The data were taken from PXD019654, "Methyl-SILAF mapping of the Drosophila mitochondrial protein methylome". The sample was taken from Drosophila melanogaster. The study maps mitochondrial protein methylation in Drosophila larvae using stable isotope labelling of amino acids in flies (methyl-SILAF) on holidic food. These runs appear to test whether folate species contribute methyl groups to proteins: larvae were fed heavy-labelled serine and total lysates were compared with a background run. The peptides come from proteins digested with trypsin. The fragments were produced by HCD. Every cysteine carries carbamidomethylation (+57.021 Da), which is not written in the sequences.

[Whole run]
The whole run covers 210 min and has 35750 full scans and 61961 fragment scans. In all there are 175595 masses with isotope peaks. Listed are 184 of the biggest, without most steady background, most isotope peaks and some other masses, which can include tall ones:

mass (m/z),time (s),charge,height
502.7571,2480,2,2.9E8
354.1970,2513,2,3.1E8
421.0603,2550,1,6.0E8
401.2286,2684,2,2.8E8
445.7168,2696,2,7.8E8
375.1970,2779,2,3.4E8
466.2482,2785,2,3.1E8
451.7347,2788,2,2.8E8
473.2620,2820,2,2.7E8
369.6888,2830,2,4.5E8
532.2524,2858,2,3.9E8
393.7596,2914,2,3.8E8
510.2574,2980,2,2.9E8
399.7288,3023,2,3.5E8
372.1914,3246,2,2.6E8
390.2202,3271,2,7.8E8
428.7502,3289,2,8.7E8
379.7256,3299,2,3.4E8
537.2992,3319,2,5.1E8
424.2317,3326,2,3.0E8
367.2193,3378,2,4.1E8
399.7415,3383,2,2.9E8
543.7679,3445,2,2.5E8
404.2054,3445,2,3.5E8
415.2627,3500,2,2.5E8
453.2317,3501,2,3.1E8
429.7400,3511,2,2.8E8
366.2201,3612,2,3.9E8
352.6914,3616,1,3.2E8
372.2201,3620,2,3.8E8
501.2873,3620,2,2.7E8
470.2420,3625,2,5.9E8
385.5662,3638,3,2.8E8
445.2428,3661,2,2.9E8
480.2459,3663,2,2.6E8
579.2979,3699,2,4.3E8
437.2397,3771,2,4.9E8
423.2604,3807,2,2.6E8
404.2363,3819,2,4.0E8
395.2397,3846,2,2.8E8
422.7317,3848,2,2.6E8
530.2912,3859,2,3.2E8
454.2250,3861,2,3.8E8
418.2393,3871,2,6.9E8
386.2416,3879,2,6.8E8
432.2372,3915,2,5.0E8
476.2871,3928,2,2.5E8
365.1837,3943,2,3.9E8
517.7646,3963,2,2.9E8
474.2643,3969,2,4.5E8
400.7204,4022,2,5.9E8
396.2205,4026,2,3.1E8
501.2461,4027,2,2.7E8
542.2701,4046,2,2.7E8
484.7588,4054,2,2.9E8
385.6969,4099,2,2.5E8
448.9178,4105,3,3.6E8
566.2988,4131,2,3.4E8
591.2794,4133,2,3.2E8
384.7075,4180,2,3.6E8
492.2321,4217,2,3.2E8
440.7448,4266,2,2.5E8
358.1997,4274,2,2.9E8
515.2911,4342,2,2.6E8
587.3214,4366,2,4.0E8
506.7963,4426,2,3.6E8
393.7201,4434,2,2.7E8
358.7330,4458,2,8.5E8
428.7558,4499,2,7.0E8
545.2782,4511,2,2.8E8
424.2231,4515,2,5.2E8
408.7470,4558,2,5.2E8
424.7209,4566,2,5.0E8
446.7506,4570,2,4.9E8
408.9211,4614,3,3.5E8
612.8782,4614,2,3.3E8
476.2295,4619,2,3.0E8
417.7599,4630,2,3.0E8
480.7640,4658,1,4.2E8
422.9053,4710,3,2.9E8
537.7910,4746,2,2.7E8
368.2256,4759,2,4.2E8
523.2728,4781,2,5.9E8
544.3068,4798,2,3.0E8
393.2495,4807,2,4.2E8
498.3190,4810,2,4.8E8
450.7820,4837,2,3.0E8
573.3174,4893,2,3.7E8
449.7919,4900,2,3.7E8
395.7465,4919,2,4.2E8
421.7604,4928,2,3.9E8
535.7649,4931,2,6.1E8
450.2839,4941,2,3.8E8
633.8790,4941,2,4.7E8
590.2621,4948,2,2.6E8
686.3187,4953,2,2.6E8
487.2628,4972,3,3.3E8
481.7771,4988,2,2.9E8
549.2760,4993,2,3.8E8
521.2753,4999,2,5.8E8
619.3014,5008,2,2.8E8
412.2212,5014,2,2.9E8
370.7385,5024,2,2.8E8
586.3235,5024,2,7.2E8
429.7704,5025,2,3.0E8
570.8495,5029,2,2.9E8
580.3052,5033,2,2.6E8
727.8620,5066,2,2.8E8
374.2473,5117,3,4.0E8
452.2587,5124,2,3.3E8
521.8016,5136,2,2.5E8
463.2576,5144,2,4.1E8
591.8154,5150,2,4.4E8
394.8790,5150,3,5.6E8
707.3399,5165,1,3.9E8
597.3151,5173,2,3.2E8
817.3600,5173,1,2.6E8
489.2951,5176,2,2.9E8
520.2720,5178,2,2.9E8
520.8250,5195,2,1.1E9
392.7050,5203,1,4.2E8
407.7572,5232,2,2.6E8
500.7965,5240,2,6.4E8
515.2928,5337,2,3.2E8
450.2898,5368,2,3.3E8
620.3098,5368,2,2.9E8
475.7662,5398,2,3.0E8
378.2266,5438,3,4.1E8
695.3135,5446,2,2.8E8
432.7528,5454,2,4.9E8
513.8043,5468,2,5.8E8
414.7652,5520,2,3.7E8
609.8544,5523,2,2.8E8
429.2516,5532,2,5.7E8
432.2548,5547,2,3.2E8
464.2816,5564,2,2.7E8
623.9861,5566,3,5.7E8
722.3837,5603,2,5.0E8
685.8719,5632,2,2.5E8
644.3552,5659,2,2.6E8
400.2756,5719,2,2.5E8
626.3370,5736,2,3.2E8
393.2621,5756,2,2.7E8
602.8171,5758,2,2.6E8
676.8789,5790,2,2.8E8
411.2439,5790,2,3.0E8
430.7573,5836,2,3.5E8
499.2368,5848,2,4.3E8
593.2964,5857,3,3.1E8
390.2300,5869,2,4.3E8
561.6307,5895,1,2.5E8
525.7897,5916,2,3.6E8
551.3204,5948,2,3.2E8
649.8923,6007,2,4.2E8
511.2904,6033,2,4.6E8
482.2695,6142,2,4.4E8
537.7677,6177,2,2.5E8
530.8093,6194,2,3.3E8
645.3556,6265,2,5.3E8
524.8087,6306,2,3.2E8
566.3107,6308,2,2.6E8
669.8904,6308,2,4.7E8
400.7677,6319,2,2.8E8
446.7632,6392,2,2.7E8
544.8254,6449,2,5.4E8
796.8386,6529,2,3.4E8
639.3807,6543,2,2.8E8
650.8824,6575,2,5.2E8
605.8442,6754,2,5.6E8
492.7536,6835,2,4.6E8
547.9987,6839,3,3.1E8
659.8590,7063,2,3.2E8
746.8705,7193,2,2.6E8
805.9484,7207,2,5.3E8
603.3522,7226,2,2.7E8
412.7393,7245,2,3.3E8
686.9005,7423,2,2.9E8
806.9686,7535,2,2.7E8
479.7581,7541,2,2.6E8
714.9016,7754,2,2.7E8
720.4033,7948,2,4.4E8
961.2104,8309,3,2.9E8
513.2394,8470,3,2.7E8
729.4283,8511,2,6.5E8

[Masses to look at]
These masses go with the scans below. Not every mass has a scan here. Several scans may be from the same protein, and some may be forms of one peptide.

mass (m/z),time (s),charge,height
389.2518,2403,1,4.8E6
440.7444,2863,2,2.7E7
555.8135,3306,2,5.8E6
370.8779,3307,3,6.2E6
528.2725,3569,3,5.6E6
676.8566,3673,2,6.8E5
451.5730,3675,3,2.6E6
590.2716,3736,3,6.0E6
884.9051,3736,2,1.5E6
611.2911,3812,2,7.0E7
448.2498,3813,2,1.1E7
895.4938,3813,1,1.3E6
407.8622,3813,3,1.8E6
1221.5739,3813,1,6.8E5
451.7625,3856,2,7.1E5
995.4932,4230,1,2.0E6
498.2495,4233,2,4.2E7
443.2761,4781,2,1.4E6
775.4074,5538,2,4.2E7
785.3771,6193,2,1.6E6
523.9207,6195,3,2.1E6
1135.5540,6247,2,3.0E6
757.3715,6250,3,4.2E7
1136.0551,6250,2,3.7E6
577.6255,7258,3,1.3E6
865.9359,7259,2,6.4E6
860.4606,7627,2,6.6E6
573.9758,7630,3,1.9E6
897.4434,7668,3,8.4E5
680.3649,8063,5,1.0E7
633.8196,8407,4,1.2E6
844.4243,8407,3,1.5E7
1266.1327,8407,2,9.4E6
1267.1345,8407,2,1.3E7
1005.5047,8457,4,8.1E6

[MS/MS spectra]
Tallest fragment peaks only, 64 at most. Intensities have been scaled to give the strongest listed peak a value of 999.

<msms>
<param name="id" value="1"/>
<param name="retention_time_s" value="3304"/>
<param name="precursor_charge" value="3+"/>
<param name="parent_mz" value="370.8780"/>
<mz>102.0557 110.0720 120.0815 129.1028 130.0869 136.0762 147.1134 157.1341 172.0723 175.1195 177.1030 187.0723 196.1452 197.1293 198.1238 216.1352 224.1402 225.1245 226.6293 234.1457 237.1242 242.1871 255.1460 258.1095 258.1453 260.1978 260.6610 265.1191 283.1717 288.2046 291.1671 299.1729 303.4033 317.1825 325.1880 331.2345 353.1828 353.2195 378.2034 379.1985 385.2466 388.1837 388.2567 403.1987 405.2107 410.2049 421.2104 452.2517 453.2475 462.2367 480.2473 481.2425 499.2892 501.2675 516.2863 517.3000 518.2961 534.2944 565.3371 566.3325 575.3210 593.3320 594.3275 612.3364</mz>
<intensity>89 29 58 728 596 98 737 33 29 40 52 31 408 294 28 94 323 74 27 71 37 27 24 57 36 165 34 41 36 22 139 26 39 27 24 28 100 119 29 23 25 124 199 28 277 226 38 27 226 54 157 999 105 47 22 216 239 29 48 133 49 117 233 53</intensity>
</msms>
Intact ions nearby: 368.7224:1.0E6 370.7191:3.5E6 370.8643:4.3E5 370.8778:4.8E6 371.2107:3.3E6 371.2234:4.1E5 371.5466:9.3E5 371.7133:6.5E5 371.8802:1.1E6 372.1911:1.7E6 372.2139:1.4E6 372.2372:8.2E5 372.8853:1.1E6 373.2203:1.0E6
Assigned peaks:
  147.1134 y1 +K
  234.1457 y2 +S
  291.1671 y3 +G
  405.2107 y4 +N
  518.2961 y5 +L
  216.1352 b2 +SK
  317.1825 b3 +T
  480.2473 b4 +Y
  593.3320 b5 +I
  129.1028 y1-H2O
  130.0869 y1-NH3
  388.1837 y4-NH3
  501.2675 y5-NH3
  198.1238 b2-H2O
  299.1729 b3-H2O
  462.2367 b4-H2O
  575.3210 b5-H2O
  452.2517 a4
  565.3371 a5
  378.2034 int(TYI)
  136.0762 imm. Y
Best hit: SKTYILNGSK
Assignment confidence: very high, 99%
Source protein: glutaryl-CoA dehydrogenase (ETF) (152078_at, Q9VMC6)

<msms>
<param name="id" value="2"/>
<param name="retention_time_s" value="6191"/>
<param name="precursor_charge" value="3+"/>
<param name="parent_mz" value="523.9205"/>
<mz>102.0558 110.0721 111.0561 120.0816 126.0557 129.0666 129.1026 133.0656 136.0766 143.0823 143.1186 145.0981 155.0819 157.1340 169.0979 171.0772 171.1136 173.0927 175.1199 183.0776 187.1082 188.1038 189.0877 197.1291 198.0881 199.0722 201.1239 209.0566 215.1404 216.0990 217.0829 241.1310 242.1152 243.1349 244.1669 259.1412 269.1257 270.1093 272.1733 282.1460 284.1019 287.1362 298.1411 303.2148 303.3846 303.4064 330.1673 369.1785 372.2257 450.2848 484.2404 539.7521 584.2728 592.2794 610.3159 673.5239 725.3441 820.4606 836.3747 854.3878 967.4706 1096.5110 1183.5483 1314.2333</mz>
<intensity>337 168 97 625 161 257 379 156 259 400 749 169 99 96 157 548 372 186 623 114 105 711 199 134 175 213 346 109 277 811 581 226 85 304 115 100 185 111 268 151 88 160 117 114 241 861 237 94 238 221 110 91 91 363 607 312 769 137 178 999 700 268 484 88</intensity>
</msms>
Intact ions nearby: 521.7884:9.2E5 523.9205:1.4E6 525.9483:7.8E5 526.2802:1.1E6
Assigned peaks:
  175.1199 y1 +R
  303.2148 y2 +K
  450.2848 y3 +F
  610.3159 y4 +C
  725.3441 y5 +D
  854.3878 y6 +E
  967.4706 y7 +L
  484.2404 y7 2+
  1096.5110 y8 +E
  1183.5483 y9 +S
  592.2794 y9 2+
  216.0990 b2 +NT
  287.1362 b3 +A
  836.3747 y6-H2O
  539.7521 y8-H2O 2+
  198.0881 b2-H2O
  199.0722 b2-NH3
  269.1257 b3-H2O
  270.1093 b3-NH3
  369.1785 b4-NH3
  584.2728 b6-H2O
  188.1038 a2
  259.1412 a3
  143.1186 int(AV-CO)
  145.0981 int(TA-CO)
  155.0819 int(TA-H2O)
  169.0979 int(VS-H2O)
  171.1136 int(AV)
  173.0927 int(TA)
  187.1082 int(VS)
  189.0877 int(SE-CO)
  215.1404 int(EL-CO)
  217.0829 int(SE)
  243.1349 int(EL)
  330.1673 int(SEL)
  102.0558 imm. E
  120.0816 imm. F
Best hit: NTAVSELEDCFKR as its M+1 isotope
Assignment confidence: very high, 99%
Source protein: V-type proton ATPase subunit F 1 (Vha14-1, Q24583)

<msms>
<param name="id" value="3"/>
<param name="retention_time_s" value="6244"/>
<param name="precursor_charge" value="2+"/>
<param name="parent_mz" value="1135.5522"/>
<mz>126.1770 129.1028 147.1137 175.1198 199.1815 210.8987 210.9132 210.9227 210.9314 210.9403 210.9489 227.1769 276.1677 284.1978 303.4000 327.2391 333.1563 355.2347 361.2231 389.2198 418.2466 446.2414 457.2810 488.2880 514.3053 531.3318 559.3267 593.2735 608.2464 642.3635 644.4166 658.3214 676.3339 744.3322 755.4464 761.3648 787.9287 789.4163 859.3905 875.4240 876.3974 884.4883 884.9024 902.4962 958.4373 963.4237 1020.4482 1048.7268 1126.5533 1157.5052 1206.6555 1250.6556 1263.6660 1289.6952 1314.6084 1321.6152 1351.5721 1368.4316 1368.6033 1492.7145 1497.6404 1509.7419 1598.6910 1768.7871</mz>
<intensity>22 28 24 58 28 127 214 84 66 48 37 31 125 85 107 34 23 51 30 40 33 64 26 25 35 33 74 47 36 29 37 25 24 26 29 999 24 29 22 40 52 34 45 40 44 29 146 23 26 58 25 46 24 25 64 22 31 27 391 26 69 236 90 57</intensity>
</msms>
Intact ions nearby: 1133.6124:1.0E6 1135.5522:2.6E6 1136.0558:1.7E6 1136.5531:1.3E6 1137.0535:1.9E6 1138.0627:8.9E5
Assigned peaks:
  175.1198 y1 +R
  276.1677 y2 +T
  593.2735 y5 +GME
  761.3648 y7 +PA
  876.3974 y8 +D
  963.4237 y9 +S
  1020.4482 y10 +G
  1157.5052 y11 +H
  1368.6033 y13 +PN
  1497.6404 y14 +E
  1598.6910 y15 +T
  1768.7871 y17 +GL
  884.9024 y17 2+
  958.4373 y18 2+ +F
  227.1769 b2 +LI
  284.1978 b3 +G
  355.2347 b4 +A
  559.3267 b6 +FG
  902.4962 b9 +LTE
  1250.6556 b12 +PNH
  1509.7419 b15 +GSD
  744.3322 y7-NH3
  1351.5721 y13-NH3
  755.4464 b8-H2O
  884.4883 b9-H2O
  1492.7145 b15-NH3
  199.1815 a2
  327.2391 a4
  531.3318 a6
  1126.5533 parent-H2O 2+
  333.1563 int(GAFG)
  389.2198 int(IGAF)
  608.2464 int(PNHGSD)
Best hit: LIGAFGLTEPNHGSDPAGMETR
Assignment confidence: very high, 99%
Source protein: glutaryl-CoA dehydrogenase (ETF) (152078_at, Q9VMC6)

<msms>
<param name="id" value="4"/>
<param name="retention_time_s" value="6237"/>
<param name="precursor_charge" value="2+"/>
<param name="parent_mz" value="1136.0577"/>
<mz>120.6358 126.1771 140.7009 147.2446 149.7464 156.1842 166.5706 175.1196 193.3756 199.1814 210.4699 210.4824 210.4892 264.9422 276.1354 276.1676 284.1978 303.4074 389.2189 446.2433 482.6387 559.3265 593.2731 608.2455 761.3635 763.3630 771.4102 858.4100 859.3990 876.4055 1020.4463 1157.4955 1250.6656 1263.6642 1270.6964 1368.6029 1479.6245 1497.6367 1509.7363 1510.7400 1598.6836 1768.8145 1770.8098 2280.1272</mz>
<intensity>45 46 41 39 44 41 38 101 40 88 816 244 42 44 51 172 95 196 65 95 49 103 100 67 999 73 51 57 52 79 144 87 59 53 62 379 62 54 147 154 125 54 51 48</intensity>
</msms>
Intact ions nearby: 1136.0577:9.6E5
Assigned peaks:
  175.1196 y1 +R
  276.1676 y2 +T
  593.2731 y5 +GME
  761.3635 y7 +PA
  1020.4463 y10 +GSD
  1157.4955 y11 +H
  1368.6029 y13 +PN
  1497.6367 y14 +E
  1598.6836 y15 +T
  1768.8145 y17 +GL
  284.1978 b3 +LIG
  559.3265 b6 +AFG
  1250.6656 b12
  1509.7363 b15 +GSD
  1479.6245 y14-H2O
  199.1814 a2
  276.1354 int(GAF)
  389.2189 int(IGAF)
  608.2455 int(PNHGSD)
  1510.7400 b15 13C
Best hit: LIGAFGLTEPNHGSDPAGMETR as its M+1 isotope
Assignment confidence: very high, 99%
Source protein: glutaryl-CoA dehydrogenase (ETF) (152078_at, Q9VMC6)

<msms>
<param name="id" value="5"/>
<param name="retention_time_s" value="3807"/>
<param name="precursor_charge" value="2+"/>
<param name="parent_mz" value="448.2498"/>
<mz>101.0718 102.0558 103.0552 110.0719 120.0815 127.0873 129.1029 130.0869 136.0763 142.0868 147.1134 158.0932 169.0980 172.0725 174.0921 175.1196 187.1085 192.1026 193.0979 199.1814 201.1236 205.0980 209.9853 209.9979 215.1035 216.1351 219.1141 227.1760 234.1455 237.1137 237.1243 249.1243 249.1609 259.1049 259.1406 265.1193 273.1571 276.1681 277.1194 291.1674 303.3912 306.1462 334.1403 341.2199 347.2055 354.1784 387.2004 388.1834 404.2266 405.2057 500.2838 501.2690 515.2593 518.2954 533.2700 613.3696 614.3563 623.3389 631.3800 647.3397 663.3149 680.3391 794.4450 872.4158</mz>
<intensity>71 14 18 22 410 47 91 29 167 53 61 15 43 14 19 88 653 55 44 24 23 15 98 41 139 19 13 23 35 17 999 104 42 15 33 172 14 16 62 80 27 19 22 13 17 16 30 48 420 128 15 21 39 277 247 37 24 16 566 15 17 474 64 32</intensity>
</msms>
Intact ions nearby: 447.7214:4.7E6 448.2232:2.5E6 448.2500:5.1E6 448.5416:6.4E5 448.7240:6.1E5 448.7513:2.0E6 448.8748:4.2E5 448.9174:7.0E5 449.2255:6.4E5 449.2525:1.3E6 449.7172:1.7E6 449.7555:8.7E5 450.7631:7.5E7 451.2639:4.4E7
Against scan 1, this peptide measures about 215.13 Da lighter. The peaks in common include scan 1's y1, y2, y3 and y5. Moved by the same mass: that scan's b4 to 265.1193 (b2 here).
Assigned peaks:
  147.1134 y1 +K
  234.1455 y2 +S
  291.1674 y3 +G
  518.2954 y5 +LN
  631.3800 y6 +I
  794.4450 y7 +Y
  265.1193 b2 +TY
  129.1029 y1-H2O
  130.0869 y1-NH3
  216.1351 y2-H2O
  273.1571 y3-H2O
  387.2004 y4-H2O
  388.1834 y4-NH3
  500.2838 y5-H2O
  501.2690 y5-NH3
  613.3696 y6-H2O
  614.3563 y6-NH3
  237.1243 a2
  172.0725 int(NG)
  199.1814 int(IL-CO)
  227.1760 int(IL)
  259.1049 int(NGS)
  341.2199 int(ILN)
  136.0763 imm. Y
Best hit: TYILNGSK
Assignment confidence: very high, 99%
Source protein: glutaryl-CoA dehydrogenase (ETF) (152078_at, Q9VMC6)
Another precursor seems to contribute: DVFEGATR, 2+, precursor 447.72. Ions: y1 175.1196, b2 215.1035, y2 276.1681, y3 347.2055, y4 404.2266, y5 533.2700, y6 680.3391

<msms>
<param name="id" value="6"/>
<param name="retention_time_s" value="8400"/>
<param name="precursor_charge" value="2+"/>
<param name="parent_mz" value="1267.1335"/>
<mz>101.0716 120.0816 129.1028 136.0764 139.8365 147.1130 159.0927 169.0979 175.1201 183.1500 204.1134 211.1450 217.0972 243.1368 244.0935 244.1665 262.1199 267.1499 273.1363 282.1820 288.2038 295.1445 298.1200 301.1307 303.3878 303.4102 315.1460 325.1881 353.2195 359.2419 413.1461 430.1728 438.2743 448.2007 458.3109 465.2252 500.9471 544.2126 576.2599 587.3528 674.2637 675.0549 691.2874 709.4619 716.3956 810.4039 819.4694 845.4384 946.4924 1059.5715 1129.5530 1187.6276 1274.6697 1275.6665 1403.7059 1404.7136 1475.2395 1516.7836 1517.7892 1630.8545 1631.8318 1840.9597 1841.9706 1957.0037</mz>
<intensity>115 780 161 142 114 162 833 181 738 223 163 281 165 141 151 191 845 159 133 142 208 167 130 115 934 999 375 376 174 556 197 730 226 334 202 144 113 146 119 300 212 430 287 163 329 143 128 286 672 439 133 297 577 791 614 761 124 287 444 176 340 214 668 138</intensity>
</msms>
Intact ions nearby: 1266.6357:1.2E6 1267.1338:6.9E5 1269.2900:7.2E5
Assigned peaks:
  175.1201 y1 +R
  288.2038 y2 +I
  359.2419 y3 +A
  458.3109 y4 +V
  587.3528 y5 +E
  716.3956 y6 +E
  845.4384 y7 +E
  946.4924 y8 +T
  1059.5715 y9 +L
  1187.6276 y10 +Q
  1274.6697 y11 +S
  1403.7059 y12 +E
  1516.7836 y13 +L
  1630.8545 y14 +N
  1840.9597 y16 +PL
  262.1199 b2 +FN
  448.2007 b3 +W
  576.2599 b4 +Q
  691.2874 b5 +D
  674.2637 b5-NH3
  183.1500 int(PL-CO)
  211.1450 int(PL)
  243.1368 int(LE)
  244.0935 int(QD)
  273.1363 int(NW-CO)
  301.1307 int(NW)
  315.1460 int(WQ)
  325.1881 int(PLN)
  430.1728 int(WQD)
  438.2743 int(PLNL)
  101.0716 imm. Q
  120.0816 imm. F
  159.0927 imm. W
  1275.6665 y11 13C
  1404.7136 y12 13C
  1517.7892 y13 13C
  1841.9706 y16 13C
Best hit: FNWQDPLNLESQLTEEEVAIR as its M+2 isotope
Assignment confidence: low, 60%
Runners-up: FNWQDPLN[Deamidated]LESQLTEEEVAIR as its M+1 isotope (very low, 35%)
The extra dalton could be deamidation or an isotope peak.
Source protein: glutaryl-CoA dehydrogenase (ETF) (152078_at, Q9VMC6)

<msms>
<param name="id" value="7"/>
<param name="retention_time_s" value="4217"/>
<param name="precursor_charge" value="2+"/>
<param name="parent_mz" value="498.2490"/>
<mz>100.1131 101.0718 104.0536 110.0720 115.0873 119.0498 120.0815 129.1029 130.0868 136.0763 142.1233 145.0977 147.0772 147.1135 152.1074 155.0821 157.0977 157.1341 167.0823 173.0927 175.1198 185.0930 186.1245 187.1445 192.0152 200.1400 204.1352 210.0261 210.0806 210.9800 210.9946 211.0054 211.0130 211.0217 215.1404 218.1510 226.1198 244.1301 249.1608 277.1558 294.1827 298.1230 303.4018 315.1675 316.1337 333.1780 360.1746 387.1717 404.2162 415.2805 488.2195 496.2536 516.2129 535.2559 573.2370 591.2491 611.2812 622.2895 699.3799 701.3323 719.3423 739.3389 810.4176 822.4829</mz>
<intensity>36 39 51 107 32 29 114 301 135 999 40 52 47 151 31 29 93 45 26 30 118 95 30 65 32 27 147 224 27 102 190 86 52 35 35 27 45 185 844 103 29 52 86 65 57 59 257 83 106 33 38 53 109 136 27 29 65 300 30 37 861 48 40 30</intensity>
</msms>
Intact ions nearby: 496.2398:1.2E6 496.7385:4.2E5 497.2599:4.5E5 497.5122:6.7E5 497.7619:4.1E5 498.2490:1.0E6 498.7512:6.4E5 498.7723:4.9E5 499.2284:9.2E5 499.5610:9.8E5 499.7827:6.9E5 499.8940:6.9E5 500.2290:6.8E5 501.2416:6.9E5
Assigned peaks:
  147.1135 y1 +K
  204.1352 y2 +G
  333.1780 y3 +E
  404.2162 y4 +A
  535.2559 y5 +M
  622.2895 y6 +S
  719.3423 y7 +P
  360.1746 y7 2+
  277.1558 b2 +YL
  129.1029 y1-H2O
  130.0868 y1-NH3
  186.1245 y2-H2O
  315.1675 y3-H2O
  701.3323 y7-H2O
  249.1608 a2
  157.0977 int(PS-CO)
  167.0823 int(PS-H2O)
  185.0930 int(PS)
  298.1230 int(PSM-H2O)
  316.1337 int(PSM)
  387.1717 int(PSMA)
  516.2129 int(PSMAE)
  573.2370 int(PSMAEG)
  104.0536 imm. M
  136.0763 imm. Y
Best hit: YLPSMAEGK
Assignment confidence: very high, 99%
Source protein: glutaryl-CoA dehydrogenase (ETF) (152078_at, Q9VMC6)

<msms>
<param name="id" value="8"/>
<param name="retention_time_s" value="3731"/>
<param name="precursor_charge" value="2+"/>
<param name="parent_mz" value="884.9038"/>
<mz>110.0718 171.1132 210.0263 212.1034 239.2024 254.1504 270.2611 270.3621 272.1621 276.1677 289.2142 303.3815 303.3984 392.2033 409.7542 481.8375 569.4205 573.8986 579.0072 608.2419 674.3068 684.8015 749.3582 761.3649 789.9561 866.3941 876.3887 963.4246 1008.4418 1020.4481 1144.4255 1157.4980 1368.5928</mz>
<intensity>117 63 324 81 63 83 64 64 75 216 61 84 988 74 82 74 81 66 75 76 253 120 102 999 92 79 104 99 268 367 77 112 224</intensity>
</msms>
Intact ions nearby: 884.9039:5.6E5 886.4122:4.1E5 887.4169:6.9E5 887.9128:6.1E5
Relative to scan 3, this peptide measures about 501.30 Da lighter. Shared peaks include that scan's y2, y7, y8, y9, y10, y11 and y13. Shifted by that mass: scan 3's b12 to 749.3582 (b7 here), b15 to 1008.4418 (b10 here).
Assigned peaks:
  276.1677 y2 +TR
  761.3649 y7
  876.3887 y8 +D
  963.4246 y9 +S
  1020.4481 y10 +G
  1157.4980 y11 +H
  1368.5928 y13 +PN
  684.8015 y13 2+
  171.1132 b2 +GL
  272.1621 b3 +T
  749.3582 b7
  1008.4418 b10 +GSD
  254.1504 b3-H2O
  212.1034 int(PN)
  608.2419 int(PNHGSD)
  110.0718 imm. H
Best hit: GLTEPNHGSDPAGMETR
Assignment confidence: very high, 99%
Source protein: glutaryl-CoA dehydrogenase (ETF) (152078_at, Q9VMC6)

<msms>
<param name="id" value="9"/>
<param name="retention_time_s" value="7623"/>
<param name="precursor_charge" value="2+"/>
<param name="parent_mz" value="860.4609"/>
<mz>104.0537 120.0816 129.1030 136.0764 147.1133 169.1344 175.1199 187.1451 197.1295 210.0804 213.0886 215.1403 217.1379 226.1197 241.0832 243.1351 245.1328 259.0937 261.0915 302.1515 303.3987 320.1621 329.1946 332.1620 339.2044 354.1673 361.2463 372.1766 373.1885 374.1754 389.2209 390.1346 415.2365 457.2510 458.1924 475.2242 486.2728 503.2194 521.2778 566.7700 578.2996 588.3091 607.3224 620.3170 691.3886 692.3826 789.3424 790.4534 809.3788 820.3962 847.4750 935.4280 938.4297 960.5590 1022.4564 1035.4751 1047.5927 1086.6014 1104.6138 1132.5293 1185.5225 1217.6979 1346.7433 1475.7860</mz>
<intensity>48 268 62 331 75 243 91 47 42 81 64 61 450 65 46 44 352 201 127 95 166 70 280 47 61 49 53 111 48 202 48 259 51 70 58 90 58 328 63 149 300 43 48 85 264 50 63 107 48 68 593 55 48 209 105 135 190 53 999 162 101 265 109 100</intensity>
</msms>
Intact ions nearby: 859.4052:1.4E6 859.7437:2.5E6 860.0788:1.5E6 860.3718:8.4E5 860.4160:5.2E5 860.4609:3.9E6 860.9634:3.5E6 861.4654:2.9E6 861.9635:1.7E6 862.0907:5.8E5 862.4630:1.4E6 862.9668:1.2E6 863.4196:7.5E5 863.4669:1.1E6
Assigned peaks:
  147.1133 y1 +K
  361.2463 y3 +TI
  521.2778 y4 +C
  578.2996 y5 +G
  691.3886 y6 +L
  790.4534 y7 +V
  847.4750 y8 +G
  960.5590 y9 +L
  1047.5927 y10 +S
  1104.6138 y11 +G
  1217.6979 y12 +I
  1346.7433 y13 +E
  1475.7860 y14 +E
  245.1328 b2 +IM
  374.1754 b3 +E
  503.2194 b4 +E
  129.1030 y1-H2O
  415.2365 y8-H2O 2+
  1086.6014 y11-H2O
  217.1379 a2
  475.2242 a4
  187.1451 int(TI-CO)
  197.1295 int(TI-H2O)
  215.1403 int(TI)
  241.0832 int(EE-H2O)
  243.1351 int(EI)
  259.0937 int(EE)
  261.0915 int(ME)
  354.1673 int(EEI-H2O)
  372.1766 int(EEI)
  390.1346 int(MEE)
  104.0537 imm. M
Best hit: IMEEIGSLGVLGCTIK
Assignment confidence: very high, 99%
Source protein: glutaryl-CoA dehydrogenase (ETF) (152078_at, Q9VMC6)
Another precursor seems to contribute: AFTLAPFSPSSADVYSDEAYQPGR, 3+, precursor 859.41. Ions: y1 175.1199, b3 320.1621, y3 329.1946, y4 457.2510, y5 620.3170, y7 820.3962, y8 935.4280, y9 1022.4564, y10 1185.5225

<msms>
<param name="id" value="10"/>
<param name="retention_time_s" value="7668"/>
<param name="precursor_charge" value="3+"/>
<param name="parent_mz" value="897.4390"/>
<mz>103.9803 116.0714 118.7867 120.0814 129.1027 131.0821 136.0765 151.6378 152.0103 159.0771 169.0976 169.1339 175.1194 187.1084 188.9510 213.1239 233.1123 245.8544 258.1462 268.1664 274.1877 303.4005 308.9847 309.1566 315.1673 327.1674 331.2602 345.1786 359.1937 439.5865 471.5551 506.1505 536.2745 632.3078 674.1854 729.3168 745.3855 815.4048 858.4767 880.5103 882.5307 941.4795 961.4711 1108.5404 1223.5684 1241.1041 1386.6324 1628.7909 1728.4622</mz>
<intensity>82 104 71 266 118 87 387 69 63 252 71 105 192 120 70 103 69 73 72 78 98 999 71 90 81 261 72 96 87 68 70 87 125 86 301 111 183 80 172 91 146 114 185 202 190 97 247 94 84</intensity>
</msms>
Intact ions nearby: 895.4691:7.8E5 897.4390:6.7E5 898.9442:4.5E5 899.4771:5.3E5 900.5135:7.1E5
Assigned peaks:
  175.1194 y1 +R
  961.4711 y8
  1108.5404 y9 +F
  1223.5684 y10 +D
  1386.6324 y11 +Y
  159.0771 b2 +SA
  258.1462 b3 +V
  345.1786 b4 +S
  327.1674 b4-H2O
  131.0821 a2
  315.1673 int(SVQ)
  359.1937 int(SSLA)
  120.0814 imm. F
  136.0765 imm. Y
Best hit: SAVSVQSSLAMGAIYDFGSEEQKQR as its M+2 isotope
Assignment confidence: moderate, 75%
Runners-up: SAVSVQ[Deamidated]SSLAMGAIYDFGSEEQKQR as its M+1 isotope (very low, 15%)
The extra dalton could be deamidation or an isotope peak.
Source protein: glutaryl-CoA dehydrogenase (ETF) (152078_at, Q9VMC6)

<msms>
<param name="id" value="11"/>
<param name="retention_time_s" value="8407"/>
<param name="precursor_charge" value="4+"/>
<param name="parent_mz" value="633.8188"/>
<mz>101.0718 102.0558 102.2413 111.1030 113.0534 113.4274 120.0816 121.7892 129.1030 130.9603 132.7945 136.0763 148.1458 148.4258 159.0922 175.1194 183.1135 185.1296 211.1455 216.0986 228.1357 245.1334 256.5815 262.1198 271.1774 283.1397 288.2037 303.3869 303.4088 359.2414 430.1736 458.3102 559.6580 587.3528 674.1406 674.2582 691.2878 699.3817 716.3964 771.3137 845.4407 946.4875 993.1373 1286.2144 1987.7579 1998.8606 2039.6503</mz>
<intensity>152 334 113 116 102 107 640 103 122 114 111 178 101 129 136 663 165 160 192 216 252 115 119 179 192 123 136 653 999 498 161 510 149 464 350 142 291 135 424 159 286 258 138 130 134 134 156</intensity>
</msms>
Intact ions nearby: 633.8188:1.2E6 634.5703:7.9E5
Assigned peaks:
  175.1194 y1 +R
  288.2037 y2 +I
  359.2414 y3 +A
  458.3102 y4 +V
  587.3528 y5 +E
  716.3964 y6 +E
  845.4407 y7 +E
  946.4875 y8 +T
  262.1198 b2 +FN
  691.2878 b5 +WQD
  271.1774 y2-NH3
  674.2582 b5-NH3
  771.3137 b6-NH3
  185.1296 int(AI)
  211.1455 int(PL)
  216.0986 int(SQ)
  228.1357 int(LN)
  430.1736 int(WQD)
  101.0718 imm. Q
  102.0558 imm. E
  120.0816 imm. F
  159.0922 imm. W
Best hit: FNWQDPLNLESQLTEEEVAIR as its M+1 isotope
Assignment confidence: high, 95%
Source protein: glutaryl-CoA dehydrogenase (ETF) (152078_at, Q9VMC6)

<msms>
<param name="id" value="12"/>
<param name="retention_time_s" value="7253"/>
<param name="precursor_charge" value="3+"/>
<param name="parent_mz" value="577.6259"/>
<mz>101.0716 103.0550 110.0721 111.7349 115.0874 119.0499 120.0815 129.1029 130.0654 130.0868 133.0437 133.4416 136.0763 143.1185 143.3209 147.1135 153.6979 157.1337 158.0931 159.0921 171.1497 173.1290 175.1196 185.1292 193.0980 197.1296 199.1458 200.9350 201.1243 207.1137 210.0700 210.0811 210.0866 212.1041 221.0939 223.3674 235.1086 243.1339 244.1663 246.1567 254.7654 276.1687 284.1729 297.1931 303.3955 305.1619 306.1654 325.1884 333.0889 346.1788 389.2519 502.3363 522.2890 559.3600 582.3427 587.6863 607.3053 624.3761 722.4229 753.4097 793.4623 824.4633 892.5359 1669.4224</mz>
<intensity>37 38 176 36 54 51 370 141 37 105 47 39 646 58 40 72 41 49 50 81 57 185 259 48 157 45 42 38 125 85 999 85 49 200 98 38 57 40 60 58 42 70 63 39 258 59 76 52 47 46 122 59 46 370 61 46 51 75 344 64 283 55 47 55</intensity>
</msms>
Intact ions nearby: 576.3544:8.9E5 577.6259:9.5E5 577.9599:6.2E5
Assigned peaks:
  175.1196 y1 +R
  276.1687 y2 +T
  389.2519 y3 +L
  502.3363 y4 +L
  559.3600 y5 +G
  722.4229 y6 +Y
  793.4623 y7 +A
  892.5359 y8 +V
  221.0939 b2 +GY
  158.0931 y1-NH3
  193.0980 a2
  133.0437 imm. C(cam)
  136.0763 imm. Y
Best hit: GYGCAGVSSVAYGLLTR
Assignment confidence: very high, 99%
Source protein: glutaryl-CoA dehydrogenase (ETF) (152078_at, Q9VMC6)

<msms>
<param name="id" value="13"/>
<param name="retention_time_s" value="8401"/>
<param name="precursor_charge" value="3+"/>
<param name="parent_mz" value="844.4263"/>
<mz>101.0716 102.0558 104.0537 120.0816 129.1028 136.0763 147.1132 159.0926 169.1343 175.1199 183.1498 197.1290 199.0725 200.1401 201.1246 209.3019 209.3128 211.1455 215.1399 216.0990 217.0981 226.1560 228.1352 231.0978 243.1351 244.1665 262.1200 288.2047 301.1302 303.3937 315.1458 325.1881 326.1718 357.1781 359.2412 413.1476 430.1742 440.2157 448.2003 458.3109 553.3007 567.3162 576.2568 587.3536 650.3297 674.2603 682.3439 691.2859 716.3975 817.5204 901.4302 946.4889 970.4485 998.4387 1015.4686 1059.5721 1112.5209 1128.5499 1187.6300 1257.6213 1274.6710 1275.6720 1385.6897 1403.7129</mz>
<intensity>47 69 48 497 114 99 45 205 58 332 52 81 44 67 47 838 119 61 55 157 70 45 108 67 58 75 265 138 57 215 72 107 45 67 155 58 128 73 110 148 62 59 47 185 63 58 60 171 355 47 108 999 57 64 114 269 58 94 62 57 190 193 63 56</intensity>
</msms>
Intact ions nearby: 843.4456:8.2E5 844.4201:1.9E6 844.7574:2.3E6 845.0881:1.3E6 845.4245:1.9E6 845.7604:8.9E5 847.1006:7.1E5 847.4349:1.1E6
Assigned peaks:
  175.1199 y1 +R
  288.2047 y2 +I
  359.2412 y3 +A
  458.3109 y4 +V
  587.3536 y5 +E
  716.3975 y6 +E
  946.4889 y8 +TE
  1059.5721 y9 +L
  1187.6300 y10 +Q
  1274.6710 y11 +S
  1403.7129 y12 +E
  262.1200 b2 +FN
  448.2003 b3 +W
  576.2568 b4 +Q
  691.2859 b5 +D
  901.4302 b7 +PL
  1015.4686 b8 +N
  1128.5499 b9 +L
  1385.6897 y12-H2O
  674.2603 b5-NH3
  998.4387 b8-NH3
  183.1498 int(PL-CO)
  197.1290 int(LT-H2O)
  200.1401 int(LN-CO)
  211.1455 int(PL)
  215.1399 int(LT)
  216.0990 int(SQ)
  228.1352 int(LN)
  231.0978 int(TE)
  243.1351 int(LE)
  301.1302 int(NW)
  315.1458 int(WQ)
  325.1881 int(PLN)
  326.1718 int(DPL)
  357.1781 int(NLE)
  430.1742 int(WQD)
  440.2157 int(DPLN)
  567.3162 int(PLNLE)
  101.0716 imm. Q
  102.0558 imm. E
  120.0816 imm. F
  159.0926 imm. W
  1275.6720 y11 13C
Best hit: FNWQDPLNLESQLTEEEVAIR
Assignment confidence: very high, 99%
Source protein: glutaryl-CoA dehydrogenase (ETF) (152078_at, Q9VMC6)

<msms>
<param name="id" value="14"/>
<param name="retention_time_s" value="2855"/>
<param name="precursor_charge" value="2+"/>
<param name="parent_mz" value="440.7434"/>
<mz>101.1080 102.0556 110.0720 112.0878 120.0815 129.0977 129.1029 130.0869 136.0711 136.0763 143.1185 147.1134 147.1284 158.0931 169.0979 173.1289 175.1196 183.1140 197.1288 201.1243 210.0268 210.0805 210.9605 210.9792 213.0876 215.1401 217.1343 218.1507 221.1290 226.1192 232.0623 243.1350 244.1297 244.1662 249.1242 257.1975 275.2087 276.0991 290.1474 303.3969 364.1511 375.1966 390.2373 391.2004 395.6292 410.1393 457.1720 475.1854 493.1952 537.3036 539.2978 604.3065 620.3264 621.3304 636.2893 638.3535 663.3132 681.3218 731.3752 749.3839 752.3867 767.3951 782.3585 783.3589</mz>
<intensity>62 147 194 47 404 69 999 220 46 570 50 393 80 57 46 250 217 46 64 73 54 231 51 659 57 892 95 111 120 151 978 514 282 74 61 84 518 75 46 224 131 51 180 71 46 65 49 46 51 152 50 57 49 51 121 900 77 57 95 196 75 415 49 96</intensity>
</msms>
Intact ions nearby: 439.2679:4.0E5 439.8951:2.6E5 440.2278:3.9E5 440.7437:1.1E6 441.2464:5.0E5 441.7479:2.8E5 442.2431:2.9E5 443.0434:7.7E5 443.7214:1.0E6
Assigned peaks:
  147.1134 y1 +K
  275.2087 y2 +K
  390.2373 y3 +D
  537.3036 y4 +F
  638.3535 y5 +T
  767.3951 y6 +E
  243.1350 b2 +LE
  129.1029 y1-H2O
  130.0869 y1-NH3
  257.1975 y2-H2O
  621.3304 y5-NH3
  749.3839 y6-H2O
  375.1966 y6-H2O 2+
  215.1401 a2
  364.1511 int(TFD)
  391.2004 int(FDK)
  493.1952 int(ETFD)
  101.1080 imm. K
  102.0556 imm. E
  120.0815 imm. F
Best hit: LETFDKK
Assignment confidence: very high, 99%
Source protein: glutaryl-CoA dehydrogenase (ETF) (152078_at, Q9VMC6)

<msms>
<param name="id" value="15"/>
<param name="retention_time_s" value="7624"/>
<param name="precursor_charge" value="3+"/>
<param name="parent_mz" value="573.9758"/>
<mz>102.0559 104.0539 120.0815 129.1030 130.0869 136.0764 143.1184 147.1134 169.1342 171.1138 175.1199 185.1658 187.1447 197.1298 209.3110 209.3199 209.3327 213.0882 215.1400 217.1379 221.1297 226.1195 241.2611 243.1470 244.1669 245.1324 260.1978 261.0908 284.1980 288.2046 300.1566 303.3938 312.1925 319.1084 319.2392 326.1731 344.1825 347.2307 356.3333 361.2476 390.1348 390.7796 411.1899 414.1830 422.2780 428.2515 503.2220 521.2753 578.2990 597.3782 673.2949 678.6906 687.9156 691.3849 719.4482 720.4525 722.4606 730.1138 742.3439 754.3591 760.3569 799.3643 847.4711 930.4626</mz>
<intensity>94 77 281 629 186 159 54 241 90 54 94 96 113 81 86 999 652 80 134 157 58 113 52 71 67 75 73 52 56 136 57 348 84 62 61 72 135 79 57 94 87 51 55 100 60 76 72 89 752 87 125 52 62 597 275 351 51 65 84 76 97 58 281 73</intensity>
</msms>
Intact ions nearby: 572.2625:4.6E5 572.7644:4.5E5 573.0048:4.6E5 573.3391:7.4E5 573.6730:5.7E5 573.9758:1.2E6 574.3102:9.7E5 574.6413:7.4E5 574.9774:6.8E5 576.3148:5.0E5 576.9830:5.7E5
Same neutral mass as scan 9, at another charge and at about the same time. The peaks in common include scan 9's b2, b4, y1, y3, y4, y5, y6 and y8.
Assigned peaks:
  147.1134 y1 +K
  260.1978 y2 +I
  361.2476 y3 +T
  521.2753 y4 +C
  578.2990 y5 +G
  691.3849 y6 +L
  847.4711 y8 +GV
  245.1324 b2 +IM
  503.2220 b4 +EE
  760.3569 b7 +IGS
  930.4626 b9 +LG
  129.1030 y1-H2O
  130.0869 y1-NH3
  742.3439 b7-H2O
  217.1379 a2
  300.1566 int(EIG)
  319.1084 int(GCT)
  390.1348 int(MEE)
  102.0559 imm. E
  104.0539 imm. M
Best hit: IMEEIGSLGVLGCTIK
Assignment confidence: very high, 99%
Source protein: glutaryl-CoA dehydrogenase (ETF) (152078_at, Q9VMC6)

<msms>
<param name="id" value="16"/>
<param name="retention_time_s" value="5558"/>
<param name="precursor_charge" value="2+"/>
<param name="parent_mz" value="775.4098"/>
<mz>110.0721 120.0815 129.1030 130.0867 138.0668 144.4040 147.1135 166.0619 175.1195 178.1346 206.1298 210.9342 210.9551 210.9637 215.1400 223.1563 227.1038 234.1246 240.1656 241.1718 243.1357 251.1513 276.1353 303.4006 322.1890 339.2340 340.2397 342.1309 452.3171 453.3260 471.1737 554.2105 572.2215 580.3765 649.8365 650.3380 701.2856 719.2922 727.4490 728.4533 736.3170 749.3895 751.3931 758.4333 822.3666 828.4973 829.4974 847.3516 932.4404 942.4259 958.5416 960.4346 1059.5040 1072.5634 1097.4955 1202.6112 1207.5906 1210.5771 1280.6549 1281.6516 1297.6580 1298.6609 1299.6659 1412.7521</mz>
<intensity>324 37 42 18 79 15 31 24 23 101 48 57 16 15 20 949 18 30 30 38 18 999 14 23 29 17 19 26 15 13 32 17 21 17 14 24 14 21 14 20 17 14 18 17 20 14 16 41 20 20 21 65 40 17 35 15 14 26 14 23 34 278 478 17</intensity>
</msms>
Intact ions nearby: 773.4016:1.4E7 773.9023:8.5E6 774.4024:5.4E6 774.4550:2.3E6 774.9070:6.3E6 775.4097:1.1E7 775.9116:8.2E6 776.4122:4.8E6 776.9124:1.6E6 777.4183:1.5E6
Assigned peaks: -
Best hit: none found

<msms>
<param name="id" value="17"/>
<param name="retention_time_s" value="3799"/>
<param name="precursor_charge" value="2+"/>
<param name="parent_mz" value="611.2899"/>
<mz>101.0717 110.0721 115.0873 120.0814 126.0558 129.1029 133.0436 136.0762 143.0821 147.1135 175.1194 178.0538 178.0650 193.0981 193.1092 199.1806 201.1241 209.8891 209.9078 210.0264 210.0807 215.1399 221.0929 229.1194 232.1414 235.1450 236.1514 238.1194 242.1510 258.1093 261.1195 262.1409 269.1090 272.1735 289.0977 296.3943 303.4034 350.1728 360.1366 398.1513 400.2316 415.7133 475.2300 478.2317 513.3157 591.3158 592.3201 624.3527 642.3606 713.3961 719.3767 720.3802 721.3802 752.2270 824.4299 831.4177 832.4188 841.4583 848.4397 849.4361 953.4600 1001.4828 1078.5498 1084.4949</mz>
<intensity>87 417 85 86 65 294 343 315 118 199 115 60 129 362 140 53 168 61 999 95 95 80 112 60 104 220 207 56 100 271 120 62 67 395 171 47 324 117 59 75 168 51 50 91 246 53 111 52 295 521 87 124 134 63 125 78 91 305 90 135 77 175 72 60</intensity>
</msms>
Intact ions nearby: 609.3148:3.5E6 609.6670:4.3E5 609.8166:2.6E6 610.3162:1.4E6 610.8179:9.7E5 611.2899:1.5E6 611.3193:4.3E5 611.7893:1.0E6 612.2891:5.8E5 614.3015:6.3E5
Assigned peaks:
  175.1194 y1 +R
  272.1735 y2 +P
  400.2316 y3 +Q
  513.3157 y4 +L
  642.3606 y5 +E
  713.3961 y6 +A
  841.4583 y7 +Q
  1001.4828 y8 +C
  221.0929 b2 +GY
  624.3527 y5-H2O
  824.4299 y7-NH3
  193.0981 a2
  360.1366 int(CQA)
  101.0717 imm. Q
  133.0436 imm. C(cam)
  136.0762 imm. Y
Best hit: GYCQAELQPR
Assignment confidence: very high, 99%
Source protein: glutaryl-CoA dehydrogenase (ETF) (152078_at, Q9VMC6)

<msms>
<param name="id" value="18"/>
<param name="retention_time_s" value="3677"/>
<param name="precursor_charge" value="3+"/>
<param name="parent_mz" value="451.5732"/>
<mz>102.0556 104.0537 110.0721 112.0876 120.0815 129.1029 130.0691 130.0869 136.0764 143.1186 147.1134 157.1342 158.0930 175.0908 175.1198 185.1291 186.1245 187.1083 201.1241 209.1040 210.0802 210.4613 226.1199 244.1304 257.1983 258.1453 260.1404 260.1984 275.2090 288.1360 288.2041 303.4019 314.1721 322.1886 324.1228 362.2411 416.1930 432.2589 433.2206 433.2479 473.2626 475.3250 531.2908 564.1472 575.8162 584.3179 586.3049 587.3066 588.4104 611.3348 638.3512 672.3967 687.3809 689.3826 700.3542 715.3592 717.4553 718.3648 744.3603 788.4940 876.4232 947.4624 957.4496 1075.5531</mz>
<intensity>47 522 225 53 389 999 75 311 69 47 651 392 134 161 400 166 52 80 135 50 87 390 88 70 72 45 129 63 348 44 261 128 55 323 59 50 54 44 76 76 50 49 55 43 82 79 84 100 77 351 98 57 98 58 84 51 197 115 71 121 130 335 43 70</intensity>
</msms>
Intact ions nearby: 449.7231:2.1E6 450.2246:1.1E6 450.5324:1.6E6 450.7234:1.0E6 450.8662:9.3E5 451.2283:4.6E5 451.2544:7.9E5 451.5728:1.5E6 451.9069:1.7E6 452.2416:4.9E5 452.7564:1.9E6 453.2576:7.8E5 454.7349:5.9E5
Relative to scan 14, the neutral mass is about 472.23 Da heavier. The peaks in common include that scan's y1, y2 and y5. Moved by the same mass: that scan's b2 to 715.3592 (b6 here).
Assigned peaks:
  147.1134 y1 +K
  275.2090 y2 +K
  638.3512 y5 +TFD
  575.8162 y9 2+
  611.3348 y10 2+ +A
  715.3592 b6
  129.1029 y1-H2O
  130.0869 y1-NH3
  257.1983 y2-H2O
  187.1083 y3-NH3 2+
  175.0908 a2
  102.0556 imm. E
  104.0537 imm. M
  112.0876 imm. R-NH3
  120.0815 imm. F
Best hit: MANRLETFDKK
Assignment confidence: very high, 99%
Source protein: glutaryl-CoA dehydrogenase (ETF) (152078_at, Q9VMC6)

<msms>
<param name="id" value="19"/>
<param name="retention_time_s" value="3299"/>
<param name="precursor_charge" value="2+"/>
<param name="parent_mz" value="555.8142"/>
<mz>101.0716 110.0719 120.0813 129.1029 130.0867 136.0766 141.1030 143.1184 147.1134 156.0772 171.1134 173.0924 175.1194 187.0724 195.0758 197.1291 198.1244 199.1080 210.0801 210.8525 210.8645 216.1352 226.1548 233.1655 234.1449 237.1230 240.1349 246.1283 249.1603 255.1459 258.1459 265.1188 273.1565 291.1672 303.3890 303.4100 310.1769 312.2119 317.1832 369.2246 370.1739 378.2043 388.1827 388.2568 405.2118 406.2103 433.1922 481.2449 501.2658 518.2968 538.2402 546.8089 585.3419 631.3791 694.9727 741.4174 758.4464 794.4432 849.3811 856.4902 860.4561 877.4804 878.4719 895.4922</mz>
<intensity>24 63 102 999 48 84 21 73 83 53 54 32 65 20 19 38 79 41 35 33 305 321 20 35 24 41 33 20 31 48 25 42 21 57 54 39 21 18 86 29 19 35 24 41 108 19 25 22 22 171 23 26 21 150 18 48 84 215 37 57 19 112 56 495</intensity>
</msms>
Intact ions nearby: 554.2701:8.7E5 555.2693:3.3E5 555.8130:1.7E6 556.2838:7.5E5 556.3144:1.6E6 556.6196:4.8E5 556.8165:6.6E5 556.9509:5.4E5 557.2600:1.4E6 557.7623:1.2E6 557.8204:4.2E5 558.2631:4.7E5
The same neutral mass as scan 1, in a different charge state and at about the same time. Recurring here: that scan's b2, b3, y1, y2, y3, y4 and y5.
Assigned peaks:
  147.1134 y1 +K
  234.1449 y2 +S
  291.1672 y3 +G
  405.2118 y4 +N
  518.2968 y5 +L
  631.3791 y6 +I
  794.4432 y7 +Y
  895.4922 y8 +T
  216.1352 b2 +SK
  317.1832 b3 +T
  877.4804 b8
  129.1029 y1-H2O
  130.0867 y1-NH3
  273.1565 y3-H2O
  388.1827 y4-NH3
  501.2658 y5-NH3
  878.4719 y8-NH3
  198.1244 b2-H2O
  199.1080 b2-NH3
  860.4561 b8-NH3
  546.8089 parent-H2O 2+
  237.1230 int(TY-CO)
  265.1188 int(TY)
  378.2043 int(TYI)
  136.0766 imm. Y
Best hit: SKTYILNGSK
Assignment confidence: very high, 99%
Source protein: glutaryl-CoA dehydrogenase (ETF) (152078_at, Q9VMC6)

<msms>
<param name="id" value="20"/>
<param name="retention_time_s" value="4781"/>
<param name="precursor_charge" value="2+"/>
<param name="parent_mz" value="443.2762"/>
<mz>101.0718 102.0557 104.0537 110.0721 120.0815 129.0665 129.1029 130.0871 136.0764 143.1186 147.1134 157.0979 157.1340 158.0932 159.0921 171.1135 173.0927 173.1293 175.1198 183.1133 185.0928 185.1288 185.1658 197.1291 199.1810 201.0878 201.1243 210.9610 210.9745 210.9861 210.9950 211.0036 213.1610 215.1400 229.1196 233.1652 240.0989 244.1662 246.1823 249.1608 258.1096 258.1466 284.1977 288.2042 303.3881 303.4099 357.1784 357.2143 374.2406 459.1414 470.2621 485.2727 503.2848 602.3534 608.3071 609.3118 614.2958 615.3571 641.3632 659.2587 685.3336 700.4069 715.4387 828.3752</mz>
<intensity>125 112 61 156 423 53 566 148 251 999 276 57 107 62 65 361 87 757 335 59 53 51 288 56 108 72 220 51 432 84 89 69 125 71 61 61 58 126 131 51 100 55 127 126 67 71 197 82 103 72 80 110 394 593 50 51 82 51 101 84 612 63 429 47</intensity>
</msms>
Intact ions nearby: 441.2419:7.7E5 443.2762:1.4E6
Assigned peaks:
  147.1134 y1 +K
  246.1823 y2 +V
  374.2406 y3 +Q
  503.2848 y4 +E
  602.3534 y5 +V
  715.4387 y6 +L
  171.1135 b2 +GL
  284.1977 b3 +L
  129.1029 y1-H2O
  130.0871 y1-NH3
  357.2143 y3-NH3
  485.2727 y4-H2O
  143.1186 a2
  357.1784 int(VEQ)
  470.2621 int(LVEQ)
  101.0718 imm. Q
  102.0557 imm. E
Best hit: GLLVEQVK
Assignment confidence: high, 95%
Source protein: MIP26555p1 (Dmel\CG5958, Q9VM12)

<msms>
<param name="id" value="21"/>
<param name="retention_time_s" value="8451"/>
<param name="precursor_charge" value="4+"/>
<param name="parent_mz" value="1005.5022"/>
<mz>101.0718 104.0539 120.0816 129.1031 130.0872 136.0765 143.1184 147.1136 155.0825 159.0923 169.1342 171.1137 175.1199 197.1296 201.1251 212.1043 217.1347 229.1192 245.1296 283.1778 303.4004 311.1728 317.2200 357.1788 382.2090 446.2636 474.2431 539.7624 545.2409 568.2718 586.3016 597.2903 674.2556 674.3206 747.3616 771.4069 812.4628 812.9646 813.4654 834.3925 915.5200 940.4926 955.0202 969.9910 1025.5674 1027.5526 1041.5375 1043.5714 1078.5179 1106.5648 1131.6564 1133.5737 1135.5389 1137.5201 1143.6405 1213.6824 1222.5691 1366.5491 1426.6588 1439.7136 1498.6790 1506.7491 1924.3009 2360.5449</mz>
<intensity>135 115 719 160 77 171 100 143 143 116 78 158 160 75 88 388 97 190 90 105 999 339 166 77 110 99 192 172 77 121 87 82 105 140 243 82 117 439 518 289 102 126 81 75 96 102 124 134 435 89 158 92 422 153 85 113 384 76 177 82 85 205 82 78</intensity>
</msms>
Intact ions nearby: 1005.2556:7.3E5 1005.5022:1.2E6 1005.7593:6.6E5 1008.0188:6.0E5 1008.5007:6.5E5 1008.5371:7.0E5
Assigned peaks:
  175.1199 y1 +R
  474.2431 y4 +NNA
  747.3616 y6 +CL
  834.3925 y7 +S
  1078.5179 y9 +PF
  539.7624 y9 2+
  1135.5389 y10 +G
  568.2718 y10 2+
  1222.5691 y11 +S
  1426.6588 y13 +GF
  357.1788 b4
  545.2409 b6 +GM
  771.4069 b8 +IL
  311.1728 int(PNV)
  382.2090 int(PNVA)
  586.3016 int(PNVAGF)
  597.2903 int(PEEQL)
  101.0718 imm. Q
  104.0539 imm. M
  120.0816 imm. F
Best hit: ASPTGMILMDEVRVPEEQLLPNVAGFSGPFSCLNNAR as its M+2 isotope
Assignment confidence: moderate, 70%
Runners-up: ASPTGMILMDEVRVPEEQLLPN[Deamidated]VAGFSGPFSCLNNAR as its M+1 isotope (very low, 15%); anything else (very low, 15%)
The extra dalton could be deamidation or an isotope peak.
Source protein: glutaryl-CoA dehydrogenase (ETF) (152078_at, Q9VMC6)

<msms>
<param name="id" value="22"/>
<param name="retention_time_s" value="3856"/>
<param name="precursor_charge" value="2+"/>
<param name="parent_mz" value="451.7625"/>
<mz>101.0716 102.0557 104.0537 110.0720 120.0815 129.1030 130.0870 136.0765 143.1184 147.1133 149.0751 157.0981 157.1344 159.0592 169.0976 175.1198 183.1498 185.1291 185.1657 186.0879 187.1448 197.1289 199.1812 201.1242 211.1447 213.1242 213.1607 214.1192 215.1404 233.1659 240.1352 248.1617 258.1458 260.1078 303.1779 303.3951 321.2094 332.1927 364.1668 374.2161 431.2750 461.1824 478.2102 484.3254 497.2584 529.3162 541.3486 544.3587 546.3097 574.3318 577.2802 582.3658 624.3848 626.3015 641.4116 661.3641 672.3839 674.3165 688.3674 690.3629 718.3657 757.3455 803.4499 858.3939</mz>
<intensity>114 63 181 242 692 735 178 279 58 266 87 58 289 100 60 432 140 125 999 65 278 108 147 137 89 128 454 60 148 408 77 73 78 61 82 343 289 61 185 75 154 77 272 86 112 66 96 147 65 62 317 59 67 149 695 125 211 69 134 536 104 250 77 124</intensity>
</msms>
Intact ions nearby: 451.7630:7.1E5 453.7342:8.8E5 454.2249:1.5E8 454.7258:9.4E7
Assigned peaks:
  147.1133 y1 +K
  364.1668 y3 +CG
  478.2102 y4 +N
  577.2802 y5 +V
  690.3629 y6 +I
  803.4499 y7 +L
  213.1607 b2 +VL
  129.1030 y1-H2O
  130.0870 y1-NH3
  461.1824 y4-NH3
  185.1657 a2
Best hit: VLIVNCGK
Assignment confidence: very high, 99%
Source protein: MIP26555p1 (Dmel\CG5958, Q9VM12)

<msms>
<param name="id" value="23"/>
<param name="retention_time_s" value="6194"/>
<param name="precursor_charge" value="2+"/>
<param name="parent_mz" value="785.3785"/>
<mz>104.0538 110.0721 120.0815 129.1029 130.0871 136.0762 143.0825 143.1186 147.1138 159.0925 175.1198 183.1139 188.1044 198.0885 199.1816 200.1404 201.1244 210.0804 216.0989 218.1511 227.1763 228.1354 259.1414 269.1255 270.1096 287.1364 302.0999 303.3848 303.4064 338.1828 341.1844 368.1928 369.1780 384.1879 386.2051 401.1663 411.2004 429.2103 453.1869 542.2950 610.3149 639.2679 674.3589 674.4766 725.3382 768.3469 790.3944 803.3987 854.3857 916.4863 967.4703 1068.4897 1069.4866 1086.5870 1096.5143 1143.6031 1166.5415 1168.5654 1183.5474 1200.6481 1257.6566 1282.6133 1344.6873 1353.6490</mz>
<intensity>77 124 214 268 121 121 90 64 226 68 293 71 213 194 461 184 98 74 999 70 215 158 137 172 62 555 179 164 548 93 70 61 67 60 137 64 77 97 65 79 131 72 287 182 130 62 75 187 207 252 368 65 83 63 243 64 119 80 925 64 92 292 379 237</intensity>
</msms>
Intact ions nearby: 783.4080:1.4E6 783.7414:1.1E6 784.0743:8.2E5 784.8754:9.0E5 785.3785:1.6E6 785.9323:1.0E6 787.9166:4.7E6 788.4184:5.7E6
Assigned peaks:
  175.1198 y1 +R
  610.3149 y4 +CFK
  725.3382 y5 +D
  854.3857 y6 +E
  967.4703 y7 +L
  1096.5143 y8 +E
  1183.5474 y9 +S
  1282.6133 y10 +V
  1353.6490 y11 +A
  216.0989 b2 +NT
  287.1364 b3 +A
  386.2051 b4 +V
  198.0885 b2-H2O
  269.1255 b3-H2O
  270.1096 b3-NH3
  368.1928 b4-H2O
  369.1780 b4-NH3
  188.1044 a2
  259.1414 a3
  120.0815 imm. F
Best hit: NTAVSELEDCFKR as its M+1 isotope
Assignment confidence: very high, 99%
Source protein: V-type proton ATPase subunit F 1 (Vha14-1, Q24583)

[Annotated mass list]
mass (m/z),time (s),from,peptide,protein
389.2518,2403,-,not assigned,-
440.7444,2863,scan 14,LETFDKK,glutaryl-CoA dehydrogenase (ETF) (Q9VMC6)
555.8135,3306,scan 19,SKTYILNGSK,glutaryl-CoA dehydrogenase (ETF) (Q9VMC6)
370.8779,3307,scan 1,SKTYILNGSK,glutaryl-CoA dehydrogenase (ETF) (Q9VMC6)
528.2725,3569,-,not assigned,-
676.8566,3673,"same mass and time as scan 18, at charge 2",MANRLETFDKK,glutaryl-CoA dehydrogenase (ETF) (Q9VMC6)
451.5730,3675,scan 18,MANRLETFDKK,glutaryl-CoA dehydrogenase (ETF) (Q9VMC6)
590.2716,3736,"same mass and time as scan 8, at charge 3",GLTEPNHGSDPAGMETR,glutaryl-CoA dehydrogenase (ETF) (Q9VMC6)
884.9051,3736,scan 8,GLTEPNHGSDPAGMETR,glutaryl-CoA dehydrogenase (ETF) (Q9VMC6)
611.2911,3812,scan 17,GYCQAELQPR,glutaryl-CoA dehydrogenase (ETF) (Q9VMC6)
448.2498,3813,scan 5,TYILNGSK,glutaryl-CoA dehydrogenase (ETF) (Q9VMC6)
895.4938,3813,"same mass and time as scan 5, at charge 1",TYILNGSK,glutaryl-CoA dehydrogenase (ETF) (Q9VMC6)
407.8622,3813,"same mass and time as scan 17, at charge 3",GYCQAELQPR,glutaryl-CoA dehydrogenase (ETF) (Q9VMC6)
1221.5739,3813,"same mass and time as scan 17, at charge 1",GYCQAELQPR,glutaryl-CoA dehydrogenase (ETF) (Q9VMC6)
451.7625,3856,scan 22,VLIVNCGK,MIP26555p1 (Q9VM12)
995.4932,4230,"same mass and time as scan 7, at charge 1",YLPSMAEGK,glutaryl-CoA dehydrogenase (ETF) (Q9VMC6)
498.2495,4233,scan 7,YLPSMAEGK,glutaryl-CoA dehydrogenase (ETF) (Q9VMC6)
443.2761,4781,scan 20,GLLVEQVK,MIP26555p1 (Q9VM12)
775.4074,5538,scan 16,not assigned,-
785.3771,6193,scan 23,NTAVSELEDCFKR as its M+1 isotope,Vha14-1
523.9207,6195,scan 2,NTAVSELEDCFKR as its M+1 isotope,Vha14-1
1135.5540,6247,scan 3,LIGAFGLTEPNHGSDPAGMETR,glutaryl-CoA dehydrogenase (ETF) (Q9VMC6)
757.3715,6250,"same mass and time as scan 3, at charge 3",LIGAFGLTEPNHGSDPAGMETR,glutaryl-CoA dehydrogenase (ETF) (Q9VMC6)
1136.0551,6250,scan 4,LIGAFGLTEPNHGSDPAGMETR as its M+1 isotope,glutaryl-CoA dehydrogenase (ETF) (Q9VMC6)
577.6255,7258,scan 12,GYGCAGVSSVAYGLLTR,glutaryl-CoA dehydrogenase (ETF) (Q9VMC6)
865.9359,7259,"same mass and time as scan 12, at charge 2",GYGCAGVSSVAYGLLTR,glutaryl-CoA dehydrogenase (ETF) (Q9VMC6)
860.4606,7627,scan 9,IMEEIGSLGVLGCTIK,glutaryl-CoA dehydrogenase (ETF) (Q9VMC6)
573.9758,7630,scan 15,IMEEIGSLGVLGCTIK,glutaryl-CoA dehydrogenase (ETF) (Q9VMC6)
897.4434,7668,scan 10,SAVSVQSSLAMGAIYDFGSEEQKQR as its M+2 isotope (uncertain),glutaryl-CoA dehydrogenase (ETF) (Q9VMC6)
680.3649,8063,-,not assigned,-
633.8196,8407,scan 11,FNWQDPLNLESQLTEEEVAIR as its M+1 isotope,glutaryl-CoA dehydrogenase (ETF) (Q9VMC6)
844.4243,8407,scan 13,FNWQDPLNLESQLTEEEVAIR,glutaryl-CoA dehydrogenase (ETF) (Q9VMC6)
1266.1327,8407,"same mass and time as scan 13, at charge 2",FNWQDPLNLESQLTEEEVAIR,glutaryl-CoA dehydrogenase (ETF) (Q9VMC6)
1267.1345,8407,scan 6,FNWQDPLNLESQLTEEEVAIR as its M+2 isotope (uncertain),glutaryl-CoA dehydrogenase (ETF) (Q9VMC6)
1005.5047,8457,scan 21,ASPTGMILMDEVRVPEEQLLPNVAGFSGPFSCLNNAR as its M+2 isotope (uncertain),glutaryl-CoA dehydrogenase (ETF) (Q9VMC6)

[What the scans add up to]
- Scans 1, 3, 4, 5, 6, 7, 8, 9, 10, 11, 12, 13, 14, 15, 17, 18, 19 and 21: 13 peptides of glutaryl-CoA dehydrogenase (ETF) (152078_at, Q9VMC6). These scans cover residues 29-49, 54-63, 66-109, 120-175, 182-191 and 241-277 of its 419 residues.
- Scans 20 and 22: 2 peptides of MIP26555p1 (Dmel\CG5958, Q9VM12). These scans cover residues 97-104 and 126-133 of its 294 residues.